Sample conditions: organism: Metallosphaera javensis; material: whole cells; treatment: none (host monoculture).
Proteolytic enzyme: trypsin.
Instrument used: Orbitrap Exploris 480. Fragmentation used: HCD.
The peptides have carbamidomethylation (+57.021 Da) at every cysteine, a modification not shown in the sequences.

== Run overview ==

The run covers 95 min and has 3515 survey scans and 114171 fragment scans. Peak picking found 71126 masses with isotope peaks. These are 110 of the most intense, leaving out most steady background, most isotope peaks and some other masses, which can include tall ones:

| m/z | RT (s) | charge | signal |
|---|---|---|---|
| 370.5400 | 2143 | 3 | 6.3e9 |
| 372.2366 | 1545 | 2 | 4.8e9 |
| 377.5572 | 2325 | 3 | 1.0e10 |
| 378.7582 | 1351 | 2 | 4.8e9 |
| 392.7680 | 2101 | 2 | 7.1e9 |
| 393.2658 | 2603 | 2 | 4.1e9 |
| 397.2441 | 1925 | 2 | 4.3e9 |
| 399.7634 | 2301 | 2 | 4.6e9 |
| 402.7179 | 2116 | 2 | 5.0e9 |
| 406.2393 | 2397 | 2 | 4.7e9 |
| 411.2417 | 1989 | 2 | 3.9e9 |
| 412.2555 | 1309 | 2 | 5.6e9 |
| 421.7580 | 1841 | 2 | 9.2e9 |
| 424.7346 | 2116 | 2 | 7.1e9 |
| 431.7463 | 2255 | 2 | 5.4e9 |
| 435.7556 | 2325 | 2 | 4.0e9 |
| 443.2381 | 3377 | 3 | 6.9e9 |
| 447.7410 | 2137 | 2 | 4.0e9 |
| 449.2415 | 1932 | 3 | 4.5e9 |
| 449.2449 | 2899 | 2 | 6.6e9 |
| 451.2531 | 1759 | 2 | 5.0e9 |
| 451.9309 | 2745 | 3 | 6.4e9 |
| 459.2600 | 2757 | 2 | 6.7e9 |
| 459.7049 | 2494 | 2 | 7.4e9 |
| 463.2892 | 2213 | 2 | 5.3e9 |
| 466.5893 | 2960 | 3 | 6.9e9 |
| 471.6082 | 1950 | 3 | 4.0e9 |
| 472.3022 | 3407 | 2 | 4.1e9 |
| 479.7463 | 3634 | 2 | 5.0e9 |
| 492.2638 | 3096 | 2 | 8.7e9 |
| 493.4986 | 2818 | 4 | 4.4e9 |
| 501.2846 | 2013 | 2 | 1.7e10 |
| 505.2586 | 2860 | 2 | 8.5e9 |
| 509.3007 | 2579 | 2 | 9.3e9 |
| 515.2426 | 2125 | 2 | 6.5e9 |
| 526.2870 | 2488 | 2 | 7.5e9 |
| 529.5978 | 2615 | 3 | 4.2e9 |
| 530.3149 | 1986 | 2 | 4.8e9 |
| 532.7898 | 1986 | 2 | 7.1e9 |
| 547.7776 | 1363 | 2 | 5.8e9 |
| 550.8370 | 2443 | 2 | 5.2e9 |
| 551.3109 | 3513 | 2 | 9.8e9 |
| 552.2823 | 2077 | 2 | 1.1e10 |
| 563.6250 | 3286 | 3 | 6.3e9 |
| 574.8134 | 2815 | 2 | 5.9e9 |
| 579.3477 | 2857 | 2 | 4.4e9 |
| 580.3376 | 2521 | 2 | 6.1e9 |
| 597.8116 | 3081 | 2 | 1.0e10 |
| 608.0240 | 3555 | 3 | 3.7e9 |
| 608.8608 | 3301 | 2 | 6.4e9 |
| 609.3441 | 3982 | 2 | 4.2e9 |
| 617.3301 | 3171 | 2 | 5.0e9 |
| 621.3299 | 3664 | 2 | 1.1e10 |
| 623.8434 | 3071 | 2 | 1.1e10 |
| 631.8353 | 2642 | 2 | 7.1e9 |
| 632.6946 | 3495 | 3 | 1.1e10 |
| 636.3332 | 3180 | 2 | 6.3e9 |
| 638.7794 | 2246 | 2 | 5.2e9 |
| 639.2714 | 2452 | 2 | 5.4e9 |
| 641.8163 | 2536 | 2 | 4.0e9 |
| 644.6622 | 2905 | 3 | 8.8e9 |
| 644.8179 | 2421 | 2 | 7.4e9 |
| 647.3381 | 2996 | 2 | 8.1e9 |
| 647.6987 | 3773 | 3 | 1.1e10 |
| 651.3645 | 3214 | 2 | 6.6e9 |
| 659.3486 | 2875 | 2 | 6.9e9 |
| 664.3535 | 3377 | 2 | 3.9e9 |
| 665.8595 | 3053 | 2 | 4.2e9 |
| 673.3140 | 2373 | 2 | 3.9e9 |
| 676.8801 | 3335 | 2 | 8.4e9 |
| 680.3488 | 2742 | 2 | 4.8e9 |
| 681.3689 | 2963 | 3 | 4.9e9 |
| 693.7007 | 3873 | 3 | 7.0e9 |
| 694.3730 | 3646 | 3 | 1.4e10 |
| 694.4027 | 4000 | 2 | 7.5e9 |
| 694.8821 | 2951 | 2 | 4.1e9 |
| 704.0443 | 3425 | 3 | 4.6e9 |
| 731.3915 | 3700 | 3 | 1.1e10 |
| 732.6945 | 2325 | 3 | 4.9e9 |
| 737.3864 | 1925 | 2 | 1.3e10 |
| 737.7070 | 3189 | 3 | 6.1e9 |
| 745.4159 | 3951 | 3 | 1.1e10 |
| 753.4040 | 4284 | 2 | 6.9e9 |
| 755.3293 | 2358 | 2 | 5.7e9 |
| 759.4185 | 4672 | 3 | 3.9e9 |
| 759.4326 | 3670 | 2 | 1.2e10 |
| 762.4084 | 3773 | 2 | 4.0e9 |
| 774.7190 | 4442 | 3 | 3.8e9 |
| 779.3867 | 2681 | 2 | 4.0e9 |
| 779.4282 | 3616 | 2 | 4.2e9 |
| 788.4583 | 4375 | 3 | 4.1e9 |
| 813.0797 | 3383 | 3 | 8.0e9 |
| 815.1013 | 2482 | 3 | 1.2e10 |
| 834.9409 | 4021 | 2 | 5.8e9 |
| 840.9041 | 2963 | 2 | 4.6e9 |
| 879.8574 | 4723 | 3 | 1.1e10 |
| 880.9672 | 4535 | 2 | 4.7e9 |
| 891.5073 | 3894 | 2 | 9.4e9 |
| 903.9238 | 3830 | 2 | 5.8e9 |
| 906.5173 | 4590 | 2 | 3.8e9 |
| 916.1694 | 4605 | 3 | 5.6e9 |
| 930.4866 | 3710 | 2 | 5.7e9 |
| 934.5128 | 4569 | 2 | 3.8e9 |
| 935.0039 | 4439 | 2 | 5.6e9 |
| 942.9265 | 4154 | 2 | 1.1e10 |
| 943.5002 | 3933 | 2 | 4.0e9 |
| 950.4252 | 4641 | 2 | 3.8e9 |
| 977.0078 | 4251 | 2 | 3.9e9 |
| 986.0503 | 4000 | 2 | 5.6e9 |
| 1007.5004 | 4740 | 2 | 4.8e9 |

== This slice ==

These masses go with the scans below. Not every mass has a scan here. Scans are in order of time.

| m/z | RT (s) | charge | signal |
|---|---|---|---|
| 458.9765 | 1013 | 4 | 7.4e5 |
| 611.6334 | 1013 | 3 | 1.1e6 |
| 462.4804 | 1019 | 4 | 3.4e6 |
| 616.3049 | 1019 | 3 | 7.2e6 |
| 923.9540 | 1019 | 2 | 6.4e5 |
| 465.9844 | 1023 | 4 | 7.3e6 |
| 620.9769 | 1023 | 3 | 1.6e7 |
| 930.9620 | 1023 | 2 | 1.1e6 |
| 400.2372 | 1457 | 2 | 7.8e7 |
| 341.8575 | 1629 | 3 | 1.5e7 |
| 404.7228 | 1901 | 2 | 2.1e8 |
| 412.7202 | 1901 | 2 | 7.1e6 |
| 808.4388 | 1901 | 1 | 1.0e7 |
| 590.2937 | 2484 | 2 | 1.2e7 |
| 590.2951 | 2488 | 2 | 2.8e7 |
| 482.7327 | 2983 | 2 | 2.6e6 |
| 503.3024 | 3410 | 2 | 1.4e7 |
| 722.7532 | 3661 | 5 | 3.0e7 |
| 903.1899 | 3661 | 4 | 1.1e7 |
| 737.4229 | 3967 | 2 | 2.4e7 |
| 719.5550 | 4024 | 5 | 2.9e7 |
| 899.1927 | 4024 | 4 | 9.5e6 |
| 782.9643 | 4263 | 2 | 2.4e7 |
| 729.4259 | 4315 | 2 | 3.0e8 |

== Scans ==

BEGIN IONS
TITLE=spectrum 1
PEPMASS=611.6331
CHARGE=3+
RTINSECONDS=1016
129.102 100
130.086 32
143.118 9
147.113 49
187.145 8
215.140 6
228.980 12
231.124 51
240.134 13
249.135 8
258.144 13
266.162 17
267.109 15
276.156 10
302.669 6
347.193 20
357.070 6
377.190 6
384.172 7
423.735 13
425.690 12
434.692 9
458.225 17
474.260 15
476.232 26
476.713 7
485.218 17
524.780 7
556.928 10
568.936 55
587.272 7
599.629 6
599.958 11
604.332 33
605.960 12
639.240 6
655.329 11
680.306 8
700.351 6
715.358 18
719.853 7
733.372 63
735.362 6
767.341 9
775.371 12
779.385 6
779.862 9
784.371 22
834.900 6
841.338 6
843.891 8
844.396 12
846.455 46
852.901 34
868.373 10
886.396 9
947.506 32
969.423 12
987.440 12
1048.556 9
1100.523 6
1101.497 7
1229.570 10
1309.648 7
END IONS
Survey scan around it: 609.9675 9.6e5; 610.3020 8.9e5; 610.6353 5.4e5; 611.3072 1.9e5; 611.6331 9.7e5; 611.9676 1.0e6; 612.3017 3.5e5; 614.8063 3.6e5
Proposed peptides:
- KHEESSSTTLEKEAEK (confidence 0.99)
Ions assigned: y(1)-H2O (129.102), y(1)-NH3 (130.086), y(1) (147.113), internal TL-CO (187.145), internal TL (215.140), b(2)-NH3 (249.135), y(2)-H2O (258.144), b(2) (266.162), internal HE (267.109), y(2) (276.156), y(5)++ (302.669), y(3) (347.193), b(3)-H2O (377.190), b(7)-H2O++ (384.172), y(7)++ (423.735), b(8)-H2O++ (434.692), y(4)-H2O (458.225), y(8)++ (474.260), y(4) (476.232), b(9)-H2O++ (485.218), y(9)++ (524.780), y(15)+++ (568.936), y(5) (604.332), precursor-NH3+++ (605.960), y(12)++ (655.329), b(6)-H2O (680.306), y(6)-H2O (715.358), y(13)++ (719.853), y(6) (733.372), b(7)-H2O (767.341), y(14)-H2O++ (775.371), y(14)++ (784.371), b(15)++ (843.891), y(15)-NH3++ (844.396), y(7) (846.455), y(15)++ (852.901), b(8)-H2O (868.373), b(8) (886.396), y(8) (947.506), b(9)-H2O (969.423), b(9) (987.440), y(9) (1048.556), b(10) (1100.523), b(11) (1229.570), y(12) (1309.648)

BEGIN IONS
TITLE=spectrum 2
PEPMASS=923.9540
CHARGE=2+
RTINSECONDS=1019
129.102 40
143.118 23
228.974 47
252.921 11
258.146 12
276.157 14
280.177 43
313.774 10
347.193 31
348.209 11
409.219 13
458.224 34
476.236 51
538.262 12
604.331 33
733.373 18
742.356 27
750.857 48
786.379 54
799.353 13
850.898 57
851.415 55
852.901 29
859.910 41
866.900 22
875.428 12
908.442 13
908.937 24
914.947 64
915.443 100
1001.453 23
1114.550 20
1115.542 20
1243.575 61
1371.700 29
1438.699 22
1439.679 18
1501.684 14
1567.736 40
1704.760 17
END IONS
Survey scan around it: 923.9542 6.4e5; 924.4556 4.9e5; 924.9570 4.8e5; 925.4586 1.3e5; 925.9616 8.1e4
Against scan 1, this peptide measures about 14.02 Da heavier. The peaks in common include that scan's y(2), y(3), y(4), y(5), y(6) and y(15)++. Shifted by that mass, divided by the ion's charge: scan 1's b(2) to 280.177, b(9) to 1001.453, b(10) to 1114.550, b(11) to 1243.575, b(15)++ to 850.898.
Proposed peptides:
- K(me)HEESSSTTLEKEAEK (confidence 0.90)
Ions assigned: y(1)-H2O (129.102), y(2)-H2O (258.146), y(2) (276.157), b(2) (280.177), y(3) (347.193), b(3) (409.219), y(4)-H2O (458.224), y(4) (476.236), b(4) (538.262), y(5) (604.331), y(6) (733.373), b(13)-NH3++ (742.356), b(13)++ (750.857), b(14)++ (786.379), b(7) (799.353), b(15)++ (850.898), y(15)++ (852.901), precursor-H2O++ (914.947), precursor-NH3++ (915.443), b(9) (1001.453), b(10) (1114.550), b(11) (1243.575), y(13) (1438.699), y(14) (1567.736)

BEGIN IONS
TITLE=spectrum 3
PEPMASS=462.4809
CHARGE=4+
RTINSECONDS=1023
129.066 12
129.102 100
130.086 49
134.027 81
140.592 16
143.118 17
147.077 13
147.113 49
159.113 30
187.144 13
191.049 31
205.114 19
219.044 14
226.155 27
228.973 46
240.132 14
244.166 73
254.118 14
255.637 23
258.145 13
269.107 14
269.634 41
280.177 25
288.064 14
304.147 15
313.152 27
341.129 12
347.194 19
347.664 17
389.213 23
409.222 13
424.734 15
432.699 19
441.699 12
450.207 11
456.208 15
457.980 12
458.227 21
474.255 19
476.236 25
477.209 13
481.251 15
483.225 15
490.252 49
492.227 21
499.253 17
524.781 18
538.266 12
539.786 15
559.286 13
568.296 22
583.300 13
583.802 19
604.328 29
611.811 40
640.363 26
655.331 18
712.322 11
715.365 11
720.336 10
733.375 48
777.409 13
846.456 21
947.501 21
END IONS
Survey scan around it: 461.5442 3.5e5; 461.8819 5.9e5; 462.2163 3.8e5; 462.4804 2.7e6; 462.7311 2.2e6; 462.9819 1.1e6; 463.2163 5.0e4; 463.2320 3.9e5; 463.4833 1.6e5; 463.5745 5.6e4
The same neutral mass as scan 2, in a different charge state and at about the same time. The peaks in common include that scan's b(2), b(3), b(4), y(3), y(4), y(5) and y(6).
Proposed peptides:
- K(me)HEESSSTTLEKEAEK (confidence 0.90)
Ions assigned: y(1)-H2O (129.102), y(1)-NH3 (130.086), b(2)++ (140.592), y(1) (147.113), b(3)++ (205.114), y(2)-H2O (258.145), b(4)++ (269.634), b(2) (280.177), b(5)-H2O++ (304.147), b(5)++ (313.152), y(3) (347.194), b(6)-H2O++ (347.664), b(3) (409.222), b(8)-H2O++ (441.699), precursor-H2O++++ (457.980), precursor-NH3++++ (458.227), y(8)++ (474.255), y(4) (476.236), b(9)-H2O++ (492.227), y(9)++ (524.781), b(4) (538.266), y(10)-H2O++ (559.286), y(10)++ (568.296), y(5) (604.328), y(11)++ (611.811), y(12)++ (655.331), b(6) (712.322), y(6)-H2O (715.365), y(6) (733.375), y(7) (846.456), y(8) (947.501)

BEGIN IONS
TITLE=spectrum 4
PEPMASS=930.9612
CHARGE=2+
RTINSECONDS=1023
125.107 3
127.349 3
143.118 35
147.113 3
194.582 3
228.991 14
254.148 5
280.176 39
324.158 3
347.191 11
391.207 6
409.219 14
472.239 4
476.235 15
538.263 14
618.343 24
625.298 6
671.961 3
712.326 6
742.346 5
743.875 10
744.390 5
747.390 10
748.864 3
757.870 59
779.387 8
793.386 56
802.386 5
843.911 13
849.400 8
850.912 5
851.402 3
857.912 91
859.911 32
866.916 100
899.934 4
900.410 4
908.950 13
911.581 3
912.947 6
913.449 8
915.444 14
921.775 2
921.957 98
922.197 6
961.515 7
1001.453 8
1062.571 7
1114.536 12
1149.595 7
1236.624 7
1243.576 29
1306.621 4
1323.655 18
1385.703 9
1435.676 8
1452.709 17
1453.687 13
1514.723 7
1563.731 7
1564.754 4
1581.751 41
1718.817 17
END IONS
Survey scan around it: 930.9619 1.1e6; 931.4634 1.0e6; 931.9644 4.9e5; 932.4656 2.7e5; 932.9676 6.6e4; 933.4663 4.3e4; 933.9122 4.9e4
Compared with scan 3, this peptide measures about 14.01 Da heavier. Shared peaks include that scan's b(2), b(3), b(4), b(6), y(1), y(3) and y(4). Moved by the same mass: that scan's y(5) to 618.343, y(6) to 747.390, y(8) to 961.515.
Proposed peptides:
- K(me)HEESSSTTLEK(me)EAEK (confidence 0.90)
Ions assigned: y(1) (147.113), b(2) (280.176), y(3) (347.191), b(3)-H2O (391.207), b(3) (409.219), internal EK(me)EA (472.239), y(4) (476.235), b(4) (538.263), y(5) (618.343), b(5) (625.298), b(6) (712.326), y(6) (747.390), b(13)-H2O++ (748.864), b(13)++ (757.870), b(14)++ (793.386), b(15)-NH3++ (849.400), y(15)-H2O++ (850.912), y(15)-NH3++ (851.402), b(15)++ (857.912), y(15)++ (859.911), b(8) (900.410), precursor-H2O++ (921.957), y(8) (961.515), b(9) (1001.453), y(9) (1062.571), b(10) (1114.536), y(10) (1149.595), y(11) (1236.624), b(11) (1243.576), y(12)-NH3 (1306.621), y(12) (1323.655), b(12) (1385.703), y(13)-NH3 (1435.676), y(13) (1452.709), b(13) (1514.723), y(14)-H2O (1563.731), y(14) (1581.751), y(15) (1718.817)

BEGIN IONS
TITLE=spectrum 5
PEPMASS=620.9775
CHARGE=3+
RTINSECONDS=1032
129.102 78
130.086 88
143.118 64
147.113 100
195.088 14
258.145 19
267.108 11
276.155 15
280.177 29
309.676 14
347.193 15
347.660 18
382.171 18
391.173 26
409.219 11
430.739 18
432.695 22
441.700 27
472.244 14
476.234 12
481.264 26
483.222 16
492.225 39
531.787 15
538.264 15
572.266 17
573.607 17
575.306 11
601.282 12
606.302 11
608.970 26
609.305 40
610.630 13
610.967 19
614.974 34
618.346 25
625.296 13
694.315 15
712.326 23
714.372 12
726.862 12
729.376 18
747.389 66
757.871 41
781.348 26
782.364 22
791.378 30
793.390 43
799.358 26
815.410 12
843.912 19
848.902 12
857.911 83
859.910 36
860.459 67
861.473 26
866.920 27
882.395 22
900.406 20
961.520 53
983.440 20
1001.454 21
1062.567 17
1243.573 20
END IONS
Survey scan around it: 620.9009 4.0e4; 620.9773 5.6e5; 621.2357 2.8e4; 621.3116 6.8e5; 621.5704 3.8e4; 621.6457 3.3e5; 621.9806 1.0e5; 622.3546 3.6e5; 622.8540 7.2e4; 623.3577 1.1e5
The same neutral mass as scan 4, in a different charge state and at about the same time. Shared peaks include that scan's y(1), y(3), y(4), y(5), y(6), y(8), y(9) and y(15)++.
Proposed peptides:
- K(me)HEESSSTTLEK(me)EAEK (confidence 0.85)
Ions assigned: y(1)-H2O (129.102), y(1)-NH3 (130.086), y(1) (147.113), y(2)-H2O (258.145), internal HE (267.108), y(2) (276.155), b(2) (280.177), y(5)++ (309.676), y(3) (347.193), b(6)-H2O++ (347.660), b(7)-H2O++ (391.173), b(3) (409.219), y(7)++ (430.739), b(8)-H2O++ (441.700), y(4) (476.234), y(8)++ (481.264), b(9)-H2O++ (492.225), y(9)++ (531.787), b(4) (538.264), y(15)+++ (573.607), y(10)++ (575.306), precursor-H2O+++ (614.974), y(5) (618.346), b(5) (625.296), b(6)-H2O (694.315), b(6) (712.326), y(13)++ (726.862), y(6)-H2O (729.376), y(6) (747.389), b(13)++ (757.871), b(7)-H2O (781.348), y(14)++ (791.378), b(14)++ (793.390), b(7) (799.358), b(15)-H2O++ (848.902), b(15)++ (857.911), y(15)++ (859.910), b(8)-H2O (882.395), b(8) (900.406), y(8) (961.520), b(9)-H2O (983.440), b(9) (1001.454), y(9) (1062.567), b(11) (1243.573)

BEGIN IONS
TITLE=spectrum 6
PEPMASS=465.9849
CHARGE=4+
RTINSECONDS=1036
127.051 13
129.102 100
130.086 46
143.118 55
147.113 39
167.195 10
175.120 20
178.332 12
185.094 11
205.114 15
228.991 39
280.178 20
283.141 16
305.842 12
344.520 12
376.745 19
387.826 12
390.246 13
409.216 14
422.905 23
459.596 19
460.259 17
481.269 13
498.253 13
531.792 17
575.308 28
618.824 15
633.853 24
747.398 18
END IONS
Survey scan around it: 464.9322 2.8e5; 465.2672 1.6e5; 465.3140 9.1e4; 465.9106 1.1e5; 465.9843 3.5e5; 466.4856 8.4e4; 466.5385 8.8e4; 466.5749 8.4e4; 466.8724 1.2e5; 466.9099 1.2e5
Proposed peptides:
- K(me)HEESSSTTLEK(me)EAEK (confidence 0.45)
- K(me)HEESSSTTLEKEAE(me)K (confidence 0.15)
- K(me)HEESSSTTLE(me)KEAEK (confidence 0.15)
- K(me)HEESSSTTLEKE(me)AEK (confidence 0.15)
The peaks do not settle the modification site.
Ions assigned (top candidate): y(1)-H2O (129.102), y(1)-NH3 (130.086), y(1) (147.113), b(3)++ (205.114), b(2) (280.178), b(3) (409.216), y(8)++ (481.269), y(9)++ (531.792), y(10)++ (575.308), y(11)++ (618.824), y(6) (747.398)

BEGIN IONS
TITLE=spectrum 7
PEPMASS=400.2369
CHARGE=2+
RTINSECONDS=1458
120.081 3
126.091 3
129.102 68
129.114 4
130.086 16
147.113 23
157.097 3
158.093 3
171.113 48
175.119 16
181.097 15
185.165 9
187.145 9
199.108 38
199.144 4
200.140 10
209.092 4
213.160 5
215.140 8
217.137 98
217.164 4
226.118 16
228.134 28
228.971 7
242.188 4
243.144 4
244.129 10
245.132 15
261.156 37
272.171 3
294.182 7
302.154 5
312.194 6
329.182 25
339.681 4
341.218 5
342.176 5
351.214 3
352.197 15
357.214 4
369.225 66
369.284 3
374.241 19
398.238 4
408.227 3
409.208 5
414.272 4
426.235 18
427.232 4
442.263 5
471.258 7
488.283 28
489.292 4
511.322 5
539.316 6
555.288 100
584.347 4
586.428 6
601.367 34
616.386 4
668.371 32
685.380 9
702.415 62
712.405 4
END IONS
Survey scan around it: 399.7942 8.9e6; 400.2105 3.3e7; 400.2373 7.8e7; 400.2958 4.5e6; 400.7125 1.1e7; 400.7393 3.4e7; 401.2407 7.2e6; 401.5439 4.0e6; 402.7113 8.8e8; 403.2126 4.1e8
Proposed peptides:
- PTINLNK (confidence 0.99)
Ions assigned: y(1)-H2O (129.102), y(1)-NH3 (130.086), y(1) (147.113), a(2) (171.113), b(2)-H2O (181.097), b(2) (199.108), y(2)-H2O (243.144), y(2)-NH3 (244.129), y(2) (261.156), b(3)-H2O (294.182), b(3) (312.194), internal TIN (329.182), internal INL (341.218), internal NLN (342.176), y(3)-NH3 (357.214), y(3) (374.241), a(4) (398.238), b(4)-H2O (408.227), b(4)-NH3 (409.208), b(4) (426.235), internal TINL (442.263), y(4)-NH3 (471.258), y(4) (488.283), a(5) (511.322), b(5) (539.316), y(5) (601.367), y(6) (702.415)

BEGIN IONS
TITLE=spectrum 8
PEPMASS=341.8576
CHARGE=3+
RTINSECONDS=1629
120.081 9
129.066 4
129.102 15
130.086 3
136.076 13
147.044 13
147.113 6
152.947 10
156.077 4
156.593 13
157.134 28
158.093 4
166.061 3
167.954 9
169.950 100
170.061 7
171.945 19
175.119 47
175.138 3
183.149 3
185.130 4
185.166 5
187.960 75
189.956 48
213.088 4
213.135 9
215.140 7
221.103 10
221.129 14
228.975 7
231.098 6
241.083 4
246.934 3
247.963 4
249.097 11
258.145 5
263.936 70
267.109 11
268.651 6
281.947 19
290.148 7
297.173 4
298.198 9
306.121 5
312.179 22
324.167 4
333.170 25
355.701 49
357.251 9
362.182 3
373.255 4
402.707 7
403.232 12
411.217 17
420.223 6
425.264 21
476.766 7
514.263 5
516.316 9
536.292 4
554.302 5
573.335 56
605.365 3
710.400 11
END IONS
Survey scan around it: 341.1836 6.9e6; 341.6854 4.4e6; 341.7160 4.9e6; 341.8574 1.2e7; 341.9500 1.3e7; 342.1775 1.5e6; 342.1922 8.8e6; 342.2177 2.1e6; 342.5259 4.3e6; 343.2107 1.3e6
Proposed peptides: unknown

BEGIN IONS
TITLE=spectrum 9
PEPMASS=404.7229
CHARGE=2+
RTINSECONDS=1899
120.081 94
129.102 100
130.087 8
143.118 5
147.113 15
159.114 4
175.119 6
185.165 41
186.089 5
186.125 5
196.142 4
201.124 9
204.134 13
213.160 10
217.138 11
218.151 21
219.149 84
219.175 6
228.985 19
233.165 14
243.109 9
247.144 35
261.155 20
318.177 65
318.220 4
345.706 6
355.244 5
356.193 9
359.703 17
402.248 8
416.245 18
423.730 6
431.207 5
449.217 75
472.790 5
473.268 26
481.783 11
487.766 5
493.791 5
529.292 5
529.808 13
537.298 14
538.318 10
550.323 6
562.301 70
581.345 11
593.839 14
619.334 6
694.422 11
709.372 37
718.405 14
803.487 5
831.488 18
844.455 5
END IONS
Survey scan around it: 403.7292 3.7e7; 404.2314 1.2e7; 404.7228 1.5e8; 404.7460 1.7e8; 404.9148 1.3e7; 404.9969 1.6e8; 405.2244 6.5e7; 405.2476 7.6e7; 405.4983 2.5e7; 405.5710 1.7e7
Proposed peptides:
- VFIMGGGK (confidence 0.99)
Ions assigned: F immonium (120.081), y(1)-H2O (129.102), y(1)-NH3 (130.087), y(1) (147.113), y(2)-H2O (186.125), y(2) (204.134), a(2) (219.149), b(2) (247.144), y(3) (261.155), y(4) (318.177), y(5) (449.217), y(6) (562.301), y(7) (709.372)

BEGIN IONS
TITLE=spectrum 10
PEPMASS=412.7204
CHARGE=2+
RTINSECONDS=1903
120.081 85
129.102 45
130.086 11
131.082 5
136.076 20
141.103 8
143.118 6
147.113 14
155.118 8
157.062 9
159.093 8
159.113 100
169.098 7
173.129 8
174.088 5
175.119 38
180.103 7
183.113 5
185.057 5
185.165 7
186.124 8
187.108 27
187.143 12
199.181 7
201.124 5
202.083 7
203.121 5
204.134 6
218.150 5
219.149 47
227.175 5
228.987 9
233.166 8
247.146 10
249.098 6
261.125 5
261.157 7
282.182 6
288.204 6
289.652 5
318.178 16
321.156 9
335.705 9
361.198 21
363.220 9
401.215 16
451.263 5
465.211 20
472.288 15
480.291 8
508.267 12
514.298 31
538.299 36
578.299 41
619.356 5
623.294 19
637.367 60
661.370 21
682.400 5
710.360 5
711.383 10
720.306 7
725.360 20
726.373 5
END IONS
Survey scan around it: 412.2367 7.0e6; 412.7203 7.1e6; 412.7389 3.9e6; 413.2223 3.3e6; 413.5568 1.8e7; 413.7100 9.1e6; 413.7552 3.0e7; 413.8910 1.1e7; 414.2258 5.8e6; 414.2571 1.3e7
Against scan 9, the neutral mass is about 16.00 Da heavier. Shared peaks include that scan's b(2), y(1), y(2), y(3) and y(4). Shifted by that mass: that scan's y(5) to 465.211, y(6) to 578.299, y(7) to 725.360.
Proposed peptides:
- VFIM(ox)GGGK (confidence 0.99)
Ions assigned: F immonium (120.081), y(1)-H2O (129.102), y(1)-NH3 (130.086), y(1) (147.113), y(2)-H2O (186.124), y(2)-NH3 (187.108), y(2) (204.134), a(2) (219.149), b(2) (247.146), y(3) (261.157), y(6)++ (289.652), y(4) (318.178), y(5)-CH4SO (401.215), y(5) (465.211), y(6)-CH4SO (514.298), y(6) (578.299), y(7)-CH4SO (661.370), y(7) (725.360)

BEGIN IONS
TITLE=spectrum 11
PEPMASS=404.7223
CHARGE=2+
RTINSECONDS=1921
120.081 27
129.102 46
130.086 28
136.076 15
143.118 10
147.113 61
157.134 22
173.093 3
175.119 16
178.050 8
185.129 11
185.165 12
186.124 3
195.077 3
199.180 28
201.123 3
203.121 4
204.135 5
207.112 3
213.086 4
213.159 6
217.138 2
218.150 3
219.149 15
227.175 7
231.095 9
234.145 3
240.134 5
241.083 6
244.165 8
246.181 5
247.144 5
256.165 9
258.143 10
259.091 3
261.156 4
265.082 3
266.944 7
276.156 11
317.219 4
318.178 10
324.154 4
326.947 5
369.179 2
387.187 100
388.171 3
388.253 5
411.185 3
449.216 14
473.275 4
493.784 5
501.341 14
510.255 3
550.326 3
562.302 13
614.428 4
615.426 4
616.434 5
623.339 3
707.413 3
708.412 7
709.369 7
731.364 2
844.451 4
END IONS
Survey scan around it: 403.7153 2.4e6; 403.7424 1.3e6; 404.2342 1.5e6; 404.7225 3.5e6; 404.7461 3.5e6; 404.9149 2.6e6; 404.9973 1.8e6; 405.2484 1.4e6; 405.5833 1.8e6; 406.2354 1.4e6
Same precursor as scan 9 and at about the same time. Shared peaks include scan 9's b(2), y(1), y(2), y(3), y(4), y(5), y(6) and y(7).
Proposed peptides:
- VFIMGGGK (confidence 0.99)
Ions assigned: F immonium (120.081), y(1)-H2O (129.102), y(1)-NH3 (130.086), y(1) (147.113), y(2)-H2O (186.124), y(2) (204.135), a(2) (219.149), b(2) (247.144), y(3) (261.156), y(4) (318.178), y(5) (449.216), y(6) (562.302), y(7) (709.369)

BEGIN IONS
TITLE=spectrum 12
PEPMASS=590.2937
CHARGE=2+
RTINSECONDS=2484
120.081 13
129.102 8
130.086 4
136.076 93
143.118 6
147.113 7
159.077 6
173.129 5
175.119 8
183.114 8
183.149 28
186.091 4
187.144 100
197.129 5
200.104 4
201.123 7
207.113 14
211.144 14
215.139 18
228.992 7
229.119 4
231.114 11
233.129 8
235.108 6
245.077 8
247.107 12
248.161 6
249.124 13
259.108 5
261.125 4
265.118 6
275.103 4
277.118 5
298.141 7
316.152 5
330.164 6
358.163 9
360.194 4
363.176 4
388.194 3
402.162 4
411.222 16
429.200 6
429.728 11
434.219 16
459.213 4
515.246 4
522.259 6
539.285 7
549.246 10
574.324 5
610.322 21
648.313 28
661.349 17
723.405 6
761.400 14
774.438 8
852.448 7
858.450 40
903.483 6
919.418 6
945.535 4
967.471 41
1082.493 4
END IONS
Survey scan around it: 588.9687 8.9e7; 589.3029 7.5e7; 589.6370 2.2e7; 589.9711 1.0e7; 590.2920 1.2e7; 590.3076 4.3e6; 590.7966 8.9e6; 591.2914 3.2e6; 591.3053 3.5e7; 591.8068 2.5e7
Proposed peptides:
- TGYPIVDAGMR (confidence 0.99)
Ions assigned: Y immonium (136.076), b(2) (159.077), y(1) (175.119), y(6)-NH3++ (316.152), y(8)++ (429.728), y(4) (434.219), y(5) (549.246), y(6) (648.313), y(7) (761.400), y(8) (858.450)

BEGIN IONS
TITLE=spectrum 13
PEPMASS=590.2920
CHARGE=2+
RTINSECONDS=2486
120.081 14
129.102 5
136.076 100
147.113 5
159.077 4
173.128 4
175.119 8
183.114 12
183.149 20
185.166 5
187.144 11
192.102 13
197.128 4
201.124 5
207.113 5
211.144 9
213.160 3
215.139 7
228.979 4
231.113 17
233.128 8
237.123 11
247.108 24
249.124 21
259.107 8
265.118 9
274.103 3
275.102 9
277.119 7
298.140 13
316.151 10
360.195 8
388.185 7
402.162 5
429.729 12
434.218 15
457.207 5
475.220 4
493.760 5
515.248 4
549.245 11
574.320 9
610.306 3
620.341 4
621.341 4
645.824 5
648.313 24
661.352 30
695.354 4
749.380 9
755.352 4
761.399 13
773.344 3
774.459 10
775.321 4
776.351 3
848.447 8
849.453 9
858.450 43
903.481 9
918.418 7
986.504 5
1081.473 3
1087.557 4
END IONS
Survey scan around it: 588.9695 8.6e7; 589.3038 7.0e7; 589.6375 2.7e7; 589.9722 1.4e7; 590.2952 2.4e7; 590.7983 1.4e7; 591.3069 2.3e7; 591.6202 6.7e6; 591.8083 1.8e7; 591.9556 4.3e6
Same precursor as scan 12 and at about the same time. Recurring here: that scan's b(2), y(1), y(4), y(5), y(6), y(7), y(8) and y(8)++.
Proposed peptides:
- TGYPIVDAGMR (confidence 0.99)
Ions assigned: Y immonium (136.076), b(2) (159.077), y(1) (175.119), y(6)-NH3++ (316.151), y(8)++ (429.729), y(4) (434.218), y(5) (549.245), y(6) (648.313), y(7) (761.399), y(8) (858.450)

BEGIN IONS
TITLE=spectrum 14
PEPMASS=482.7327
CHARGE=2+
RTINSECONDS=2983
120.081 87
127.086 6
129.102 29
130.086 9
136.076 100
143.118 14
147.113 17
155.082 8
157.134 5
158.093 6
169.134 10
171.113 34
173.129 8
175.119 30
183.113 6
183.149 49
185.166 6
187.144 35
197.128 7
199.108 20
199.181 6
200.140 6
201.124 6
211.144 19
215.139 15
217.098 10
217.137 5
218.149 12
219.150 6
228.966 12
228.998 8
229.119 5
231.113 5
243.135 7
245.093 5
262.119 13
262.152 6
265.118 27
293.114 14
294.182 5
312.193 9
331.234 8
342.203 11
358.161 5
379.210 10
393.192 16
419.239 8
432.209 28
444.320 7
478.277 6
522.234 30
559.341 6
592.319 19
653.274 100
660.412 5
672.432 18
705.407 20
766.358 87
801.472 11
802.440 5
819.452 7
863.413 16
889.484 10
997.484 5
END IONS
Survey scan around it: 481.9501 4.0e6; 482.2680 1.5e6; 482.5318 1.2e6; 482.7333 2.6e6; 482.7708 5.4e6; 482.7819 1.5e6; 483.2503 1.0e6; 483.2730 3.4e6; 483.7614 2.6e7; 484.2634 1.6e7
Proposed peptides:
- TPLMESMR (confidence 0.99)
Ions assigned: y(1)-NH3 (158.093), a(2) (171.113), y(1) (175.119), b(2) (199.108), b(3)-H2O (294.182), b(3) (312.193), y(3) (393.192), y(7)++ (432.209), y(4) (522.234), y(5) (653.274), y(6) (766.358), y(7) (863.413)

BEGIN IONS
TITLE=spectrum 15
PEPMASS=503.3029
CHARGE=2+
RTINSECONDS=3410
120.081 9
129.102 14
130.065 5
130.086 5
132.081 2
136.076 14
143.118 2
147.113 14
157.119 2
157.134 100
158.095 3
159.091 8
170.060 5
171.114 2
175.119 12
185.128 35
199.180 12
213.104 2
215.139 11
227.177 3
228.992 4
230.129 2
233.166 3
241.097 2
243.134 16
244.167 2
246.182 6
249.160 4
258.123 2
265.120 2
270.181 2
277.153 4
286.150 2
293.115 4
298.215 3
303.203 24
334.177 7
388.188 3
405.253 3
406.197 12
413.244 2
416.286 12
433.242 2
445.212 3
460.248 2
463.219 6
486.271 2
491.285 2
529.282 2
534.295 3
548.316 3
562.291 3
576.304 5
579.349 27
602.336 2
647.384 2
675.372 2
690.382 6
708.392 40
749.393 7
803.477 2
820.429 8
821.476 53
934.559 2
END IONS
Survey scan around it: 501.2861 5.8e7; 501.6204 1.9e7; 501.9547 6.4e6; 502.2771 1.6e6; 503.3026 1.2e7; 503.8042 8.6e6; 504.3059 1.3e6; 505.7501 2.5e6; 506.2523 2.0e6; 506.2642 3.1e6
Proposed peptides:
- ALLEYLGVK (confidence 0.99)
Ions assigned: y(1)-H2O (129.102), y(1)-NH3 (130.086), Y immonium (136.076), internal LG-CO (143.118), y(1) (147.113), a(2) (157.134), internal LG (171.114), b(2) (185.128), internal LL-CO (199.180), internal LE-CO (215.139), internal LL (227.177), internal LE (243.134), y(2) (246.182), internal YL-CO (249.160), internal EY-CO (265.120), internal LGV (270.181), internal YL (277.153), internal EY (293.115), b(3) (298.215), y(3) (303.203), internal YLG (334.177), internal LEY-H2O (388.188), internal LEY (406.197), y(4) (416.286), internal YLGV (433.242), internal EYLG (463.219), y(5) (579.349), y(6)-H2O (690.382), y(6) (708.392), y(7) (821.476), y(8) (934.559)

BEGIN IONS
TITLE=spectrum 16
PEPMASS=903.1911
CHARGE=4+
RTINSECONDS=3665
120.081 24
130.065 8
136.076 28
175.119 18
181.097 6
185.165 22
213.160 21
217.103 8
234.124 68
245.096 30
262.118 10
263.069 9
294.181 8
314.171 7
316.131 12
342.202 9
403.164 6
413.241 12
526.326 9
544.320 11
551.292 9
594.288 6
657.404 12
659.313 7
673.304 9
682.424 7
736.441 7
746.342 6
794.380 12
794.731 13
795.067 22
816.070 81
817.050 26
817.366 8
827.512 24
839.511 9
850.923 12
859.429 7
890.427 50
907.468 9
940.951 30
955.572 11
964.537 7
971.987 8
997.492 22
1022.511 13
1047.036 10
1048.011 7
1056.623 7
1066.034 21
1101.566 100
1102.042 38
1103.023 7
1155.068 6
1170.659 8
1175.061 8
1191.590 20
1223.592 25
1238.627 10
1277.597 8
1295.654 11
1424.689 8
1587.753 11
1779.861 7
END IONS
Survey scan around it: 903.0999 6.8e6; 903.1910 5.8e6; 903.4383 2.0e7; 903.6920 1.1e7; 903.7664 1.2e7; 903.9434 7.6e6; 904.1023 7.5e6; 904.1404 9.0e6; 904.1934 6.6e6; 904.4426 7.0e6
Proposed peptides:
- VLEALGVDM(ox)IDESEVLTPADEEHHINKWEFK (confidence 0.90)
Ions assigned: F immonium (120.081), a(2) (185.165), b(2) (213.160), y(2) (294.181), internal LEA (314.171), b(3) (342.202), b(4) (413.241), b(5) (526.326), y(8)++ (551.292), b(7) (682.424), y(14)++ (890.427), y(15)++ (940.951), y(7) (964.537), y(16)++ (997.492), y(17)++ (1047.036), y(18)-NH3++ (1103.023), y(19)++ (1155.068), y(9) (1238.627), y(14) (1779.861)

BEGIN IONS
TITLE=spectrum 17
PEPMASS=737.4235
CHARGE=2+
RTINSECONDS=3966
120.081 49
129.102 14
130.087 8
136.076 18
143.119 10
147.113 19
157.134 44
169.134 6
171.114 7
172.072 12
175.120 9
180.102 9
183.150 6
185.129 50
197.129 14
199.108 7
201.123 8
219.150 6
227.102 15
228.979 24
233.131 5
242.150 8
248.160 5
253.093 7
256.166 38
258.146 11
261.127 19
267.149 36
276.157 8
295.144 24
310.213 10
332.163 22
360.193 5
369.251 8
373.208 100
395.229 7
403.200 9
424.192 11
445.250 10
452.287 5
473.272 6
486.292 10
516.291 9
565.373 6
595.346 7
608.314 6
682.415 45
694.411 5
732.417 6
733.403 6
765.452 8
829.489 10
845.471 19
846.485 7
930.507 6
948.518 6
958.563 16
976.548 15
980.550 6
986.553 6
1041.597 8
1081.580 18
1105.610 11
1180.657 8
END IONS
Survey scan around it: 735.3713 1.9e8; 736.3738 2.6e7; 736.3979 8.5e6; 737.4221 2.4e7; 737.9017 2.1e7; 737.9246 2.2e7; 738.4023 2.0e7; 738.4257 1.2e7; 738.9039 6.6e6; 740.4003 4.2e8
Proposed peptides:
- AIALM(ox)LYPVIPEK (confidence 0.99)
Ions assigned: y(1)-H2O (129.102), y(1)-NH3 (130.087), Y immonium (136.076), y(1) (147.113), a(2) (157.134), internal PV-CO (169.134), b(2) (185.129), internal PV (197.129), internal PE-CO (199.108), internal PE (227.102), internal LM(ox)-CO (233.131), b(3) (256.166), y(2)-H2O (258.146), internal LM(ox) (261.127), y(2) (276.157), internal PVI (310.213), internal ALM(ox) (332.163), internal YPV (360.193), b(4) (369.251), y(3) (373.208), internal M(ox)LY (424.192), internal IALM(ox) (445.250), b(5)-CH4SO (452.287), y(4) (486.292), b(5) (516.291), b(6)-CH4SO (565.373), y(6) (682.415), y(7) (845.471), y(8) (958.563), y(9)-CH4SO (1041.597), y(9) (1105.610)
Likely interfering peptide: FFVTSQAVSIFTK/2 at m/z 737.90, with y(2) (248.160), b(2) (295.144), y(3) (395.229), y(5) (595.346), y(6) (694.411), y(7) (765.452), y(9) (980.550), y(11) (1180.657)

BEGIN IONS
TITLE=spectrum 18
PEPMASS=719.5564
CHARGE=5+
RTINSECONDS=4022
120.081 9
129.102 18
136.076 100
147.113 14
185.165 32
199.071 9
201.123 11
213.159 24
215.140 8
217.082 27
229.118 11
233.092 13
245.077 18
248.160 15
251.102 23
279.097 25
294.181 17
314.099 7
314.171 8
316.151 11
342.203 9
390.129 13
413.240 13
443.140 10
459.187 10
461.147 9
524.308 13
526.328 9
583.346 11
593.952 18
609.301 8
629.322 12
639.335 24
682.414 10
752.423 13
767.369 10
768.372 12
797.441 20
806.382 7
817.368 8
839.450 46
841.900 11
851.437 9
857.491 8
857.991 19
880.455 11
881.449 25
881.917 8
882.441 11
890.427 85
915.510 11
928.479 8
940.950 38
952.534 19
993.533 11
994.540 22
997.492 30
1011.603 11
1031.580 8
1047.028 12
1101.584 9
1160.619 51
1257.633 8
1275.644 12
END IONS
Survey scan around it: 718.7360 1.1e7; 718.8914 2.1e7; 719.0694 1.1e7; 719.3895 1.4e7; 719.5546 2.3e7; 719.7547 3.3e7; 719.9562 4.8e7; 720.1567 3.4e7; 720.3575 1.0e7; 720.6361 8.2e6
Relative to scan 16, the neutral mass is about 15.99 Da lighter. Recurring here: scan 16's b(4), b(5), b(7), y(2), y(14)++, y(15)++, y(16)++ and y(17)++.
Proposed peptides:
- VLEALGVDMIDESEVLTPADEEHHINKWEFK (confidence 0.99)
Ions assigned: F immonium (120.081), y(1)-H2O (129.102), y(1) (147.113), a(2) (185.165), b(2) (213.159), y(2) (294.181), internal LEA (314.171), internal SEV (316.151), b(3) (342.203), b(4) (413.240), b(5) (526.328), b(6) (583.346), y(14)+++ (593.952), y(4) (609.301), b(7) (682.414), b(8) (797.441), y(12)++ (806.382), y(13)++ (841.900), y(6) (851.437), y(14)-NH3++ (881.917), y(14)++ (890.427), b(9) (928.479), y(15)++ (940.950), y(16)++ (997.492), y(17)++ (1047.028), y(8) (1101.584)

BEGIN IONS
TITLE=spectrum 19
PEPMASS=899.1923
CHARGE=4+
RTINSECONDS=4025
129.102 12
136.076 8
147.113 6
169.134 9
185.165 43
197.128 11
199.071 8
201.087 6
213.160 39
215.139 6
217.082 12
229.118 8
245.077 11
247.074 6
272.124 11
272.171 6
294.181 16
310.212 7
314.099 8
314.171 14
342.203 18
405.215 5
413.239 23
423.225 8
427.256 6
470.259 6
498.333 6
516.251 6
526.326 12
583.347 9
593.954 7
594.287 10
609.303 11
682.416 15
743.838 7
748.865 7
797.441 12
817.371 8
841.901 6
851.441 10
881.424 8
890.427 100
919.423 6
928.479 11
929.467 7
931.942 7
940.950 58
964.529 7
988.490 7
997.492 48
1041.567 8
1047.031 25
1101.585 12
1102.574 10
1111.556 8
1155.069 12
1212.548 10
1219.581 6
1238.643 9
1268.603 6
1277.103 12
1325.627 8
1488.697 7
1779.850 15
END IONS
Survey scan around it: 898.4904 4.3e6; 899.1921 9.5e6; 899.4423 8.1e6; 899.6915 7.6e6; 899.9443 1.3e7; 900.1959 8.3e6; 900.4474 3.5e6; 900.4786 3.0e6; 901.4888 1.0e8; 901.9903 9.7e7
The same neutral mass as scan 18, at another charge and at about the same time. Shared peaks include that scan's y(6), y(8), y(13)++, y(14)++, y(14)+++, y(15)++, y(16)++ and y(17)++.
Proposed peptides:
- VLEALGVDMIDESEVLTPADEEHHINKWEFK (confidence 0.99)
Ions assigned: y(1)-H2O (129.102), y(1) (147.113), a(2) (185.165), internal LT-H2O (197.128), internal ES-H2O (199.071), internal EA (201.087), b(2) (213.160), internal LT (215.139), internal ES (217.082), internal ID (229.118), internal DE (245.077), internal DM (247.074), internal GVD (272.124), y(2) (294.181), internal LEA (314.171), b(3) (342.203), y(3)-H2O (405.215), b(4) (413.239), y(3) (423.225), internal LEAL (427.256), a(5) (498.333), b(5) (526.326), b(6) (583.347), y(14)+++ (593.954), y(14)+++ 13C (594.287), y(4) (609.303), b(7) (682.416), y(11)++ (748.865), b(8) (797.441), y(13)++ (841.901), y(6) (851.441), y(14)-H2O++ (881.424), y(14)++ (890.427), b(9) (928.479), y(15)-H2O++ (931.942), y(15)++ (940.950), y(7) (964.529), y(16)-H2O++ (988.490), y(16)++ (997.492), b(10) (1041.567), y(17)++ (1047.031), y(8) (1101.585), y(18)++ (1111.556), y(19)++ (1155.069), y(20)++ (1219.581), y(9) (1238.643), y(21)++ (1277.103), y(14) (1779.850)

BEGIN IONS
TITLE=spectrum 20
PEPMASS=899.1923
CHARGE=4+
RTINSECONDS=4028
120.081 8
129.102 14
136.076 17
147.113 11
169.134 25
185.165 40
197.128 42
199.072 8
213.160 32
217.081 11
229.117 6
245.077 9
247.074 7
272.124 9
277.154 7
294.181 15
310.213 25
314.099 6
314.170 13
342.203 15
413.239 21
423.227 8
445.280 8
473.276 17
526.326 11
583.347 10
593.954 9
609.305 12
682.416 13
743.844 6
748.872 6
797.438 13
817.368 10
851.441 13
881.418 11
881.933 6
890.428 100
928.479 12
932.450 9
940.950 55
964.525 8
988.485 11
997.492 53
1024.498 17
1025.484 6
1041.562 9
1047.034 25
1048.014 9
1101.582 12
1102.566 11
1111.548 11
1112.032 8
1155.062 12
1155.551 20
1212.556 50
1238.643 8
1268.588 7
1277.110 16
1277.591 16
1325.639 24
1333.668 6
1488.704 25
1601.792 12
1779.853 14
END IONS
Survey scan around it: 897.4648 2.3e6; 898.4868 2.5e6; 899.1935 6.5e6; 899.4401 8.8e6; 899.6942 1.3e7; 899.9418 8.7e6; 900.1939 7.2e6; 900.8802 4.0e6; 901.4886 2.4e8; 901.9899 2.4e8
Same precursor as scan 19 and at about the same time. The peaks in common include scan 19's y(14)++, y(14)+++, y(15)++, y(16)++, y(17)++, y(18)++, y(19)++ and y(21)++.
Proposed peptides:
- VLEALGVDMIDESEVLTPADEEHHINKWEFK (confidence 0.99)
Ions assigned: F immonium (120.081), y(1)-H2O (129.102), y(1) (147.113), a(2) (185.165), internal ES-H2O (199.072), b(2) (213.160), internal ES (217.081), internal ID (229.117), internal DE (245.077), internal DM (247.074), internal GVD (272.124), y(2)-NH3 (277.154), y(2) (294.181), internal LEA (314.170), b(3) (342.203), b(4) (413.239), y(3) (423.227), b(5) (526.326), b(6) (583.347), y(14)+++ (593.954), y(4) (609.305), b(7) (682.416), y(11)++ (748.872), b(8) (797.438), y(6) (851.441), y(14)-H2O++ (881.418), y(14)++ (890.428), b(9) (928.479), y(15)-NH3++ (932.450), y(15)++ (940.950), y(7) (964.525), y(16)-H2O++ (988.485), y(16)++ (997.492), b(10) (1041.562), y(17)++ (1047.034), y(8) (1101.582), y(18)++ (1111.548), y(19)++ (1155.062), y(9) (1238.643), y(21)-NH3++ (1268.588), y(21)++ (1277.110), y(14) (1779.853)

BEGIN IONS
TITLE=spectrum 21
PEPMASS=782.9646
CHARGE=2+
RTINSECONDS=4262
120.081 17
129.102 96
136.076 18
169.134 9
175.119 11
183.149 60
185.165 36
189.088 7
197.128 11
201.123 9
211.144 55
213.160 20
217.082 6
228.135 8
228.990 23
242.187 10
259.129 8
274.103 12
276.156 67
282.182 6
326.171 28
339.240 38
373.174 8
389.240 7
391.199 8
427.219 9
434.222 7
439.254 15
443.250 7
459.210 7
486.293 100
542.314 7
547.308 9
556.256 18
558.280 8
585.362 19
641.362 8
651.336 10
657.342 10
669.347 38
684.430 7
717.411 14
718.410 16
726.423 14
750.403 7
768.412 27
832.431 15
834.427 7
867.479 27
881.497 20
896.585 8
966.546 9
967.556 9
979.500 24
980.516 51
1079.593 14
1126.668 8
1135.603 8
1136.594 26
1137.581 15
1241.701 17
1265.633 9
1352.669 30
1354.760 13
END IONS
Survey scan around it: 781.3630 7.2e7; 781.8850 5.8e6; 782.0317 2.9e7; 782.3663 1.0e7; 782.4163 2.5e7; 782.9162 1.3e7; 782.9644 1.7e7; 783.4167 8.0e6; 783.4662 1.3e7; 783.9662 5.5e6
Proposed peptides:
- LPLDTEIVVVPLKE (confidence 0.98)
Ions assigned: a(2) (183.149), b(2) (211.144), y(2)-NH3 (259.129), y(2) (276.156), internal PLD (326.171), internal PLK (339.240), y(3) (389.240), internal PLDT (427.219), b(4) (439.254), internal TEIV (443.250), internal LDTE (459.210), y(4) (486.293), y(5) (585.362), b(6)-H2O (651.336), b(6) (669.347), y(6) (684.430), y(13)-H2O++ (717.411), y(13)++ (726.423), b(8) (881.497), y(8) (896.585), y(10) (1126.668), y(11) (1241.701)

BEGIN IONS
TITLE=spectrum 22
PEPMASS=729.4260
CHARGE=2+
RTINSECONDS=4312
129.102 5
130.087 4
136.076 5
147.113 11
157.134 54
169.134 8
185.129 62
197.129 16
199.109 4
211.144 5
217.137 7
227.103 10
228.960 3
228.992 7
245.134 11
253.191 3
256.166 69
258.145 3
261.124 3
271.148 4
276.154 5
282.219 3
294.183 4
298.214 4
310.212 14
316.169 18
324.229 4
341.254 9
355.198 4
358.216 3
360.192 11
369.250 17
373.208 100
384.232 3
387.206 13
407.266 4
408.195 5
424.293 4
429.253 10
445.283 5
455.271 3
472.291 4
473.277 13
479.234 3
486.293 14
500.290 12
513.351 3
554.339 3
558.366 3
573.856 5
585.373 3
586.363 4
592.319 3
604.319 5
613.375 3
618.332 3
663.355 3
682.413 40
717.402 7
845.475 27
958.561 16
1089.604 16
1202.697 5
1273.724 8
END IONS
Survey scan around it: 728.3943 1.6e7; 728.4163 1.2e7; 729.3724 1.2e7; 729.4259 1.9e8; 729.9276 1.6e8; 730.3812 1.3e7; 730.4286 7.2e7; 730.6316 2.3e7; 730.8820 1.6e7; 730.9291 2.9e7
Compared with scan 17, the neutral mass is about 15.99 Da lighter. Shared peaks include scan 17's b(4), y(1), y(2), y(3), y(4), y(6), y(7) and y(8). Moved by the same mass: that scan's b(5) to 500.290, y(9) to 1089.604.
Proposed peptides:
- AIALMLYPVIPEK (confidence 0.99)
Ions assigned: y(1)-H2O (129.102), y(1)-NH3 (130.087), Y immonium (136.076), y(1) (147.113), a(2) (157.134), internal PV-CO (169.134), b(2) (185.129), internal PV (197.129), internal PE-CO (199.109), internal IP (211.144), internal LM-CO (217.137), internal PE (227.103), internal LM (245.134), b(3) (256.166), y(2)-H2O (258.145), internal YP (261.124), y(2) (276.154), internal IAL (298.214), internal PVI (310.212), internal ALM (316.169), a(4) (341.254), y(3)-H2O (355.198), internal LML (358.216), internal YPV (360.192), b(4) (369.250), y(3) (373.208), internal PVIP (407.266), internal MLY (408.195), internal IALM (429.253), internal LYPV (473.277), y(4) (486.293), b(5) (500.290), b(6) (613.375), y(6) (682.413), y(7) (845.475), y(8) (958.561), y(9) (1089.604), y(11) (1273.724)

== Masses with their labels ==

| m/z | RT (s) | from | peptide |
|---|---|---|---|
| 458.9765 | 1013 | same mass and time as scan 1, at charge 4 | KHEESSSTTLEKEAEK |
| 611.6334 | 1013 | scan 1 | KHEESSSTTLEKEAEK |
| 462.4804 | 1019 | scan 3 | K(me)HEESSSTTLEKEAEK |
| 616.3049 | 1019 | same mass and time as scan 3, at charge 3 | K(me)HEESSSTTLEKEAEK |
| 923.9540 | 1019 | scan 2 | K(me)HEESSSTTLEKEAEK |
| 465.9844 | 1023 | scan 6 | K(me)HEESSSTTLEK(me)EAEK (site uncertain) |
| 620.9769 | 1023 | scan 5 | K(me)HEESSSTTLEK(me)EAEK |
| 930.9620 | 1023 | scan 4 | K(me)HEESSSTTLEK(me)EAEK |
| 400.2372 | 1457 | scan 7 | PTINLNK |
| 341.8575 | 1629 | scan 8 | unlabelled |
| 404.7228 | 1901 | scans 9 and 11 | VFIMGGGK |
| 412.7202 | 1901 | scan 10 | VFIM(ox)GGGK |
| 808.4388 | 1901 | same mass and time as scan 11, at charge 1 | VFIMGGGK |
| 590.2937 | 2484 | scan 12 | TGYPIVDAGMR |
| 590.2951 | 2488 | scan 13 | TGYPIVDAGMR |
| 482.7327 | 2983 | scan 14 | TPLMESMR |
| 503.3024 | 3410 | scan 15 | ALLEYLGVK |
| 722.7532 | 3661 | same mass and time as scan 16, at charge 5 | VLEALGVDM(ox)IDESEVLTPADEEHHINKWEFK |
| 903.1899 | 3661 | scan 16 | VLEALGVDM(ox)IDESEVLTPADEEHHINKWEFK |
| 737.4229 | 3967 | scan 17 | AIALM(ox)LYPVIPEK |
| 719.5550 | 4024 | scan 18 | VLEALGVDMIDESEVLTPADEEHHINKWEFK |
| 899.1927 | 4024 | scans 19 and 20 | VLEALGVDMIDESEVLTPADEEHHINKWEFK |
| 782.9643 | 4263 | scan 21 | LPLDTEIVVVPLKE |
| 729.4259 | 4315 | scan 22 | AIALMLYPVIPEK |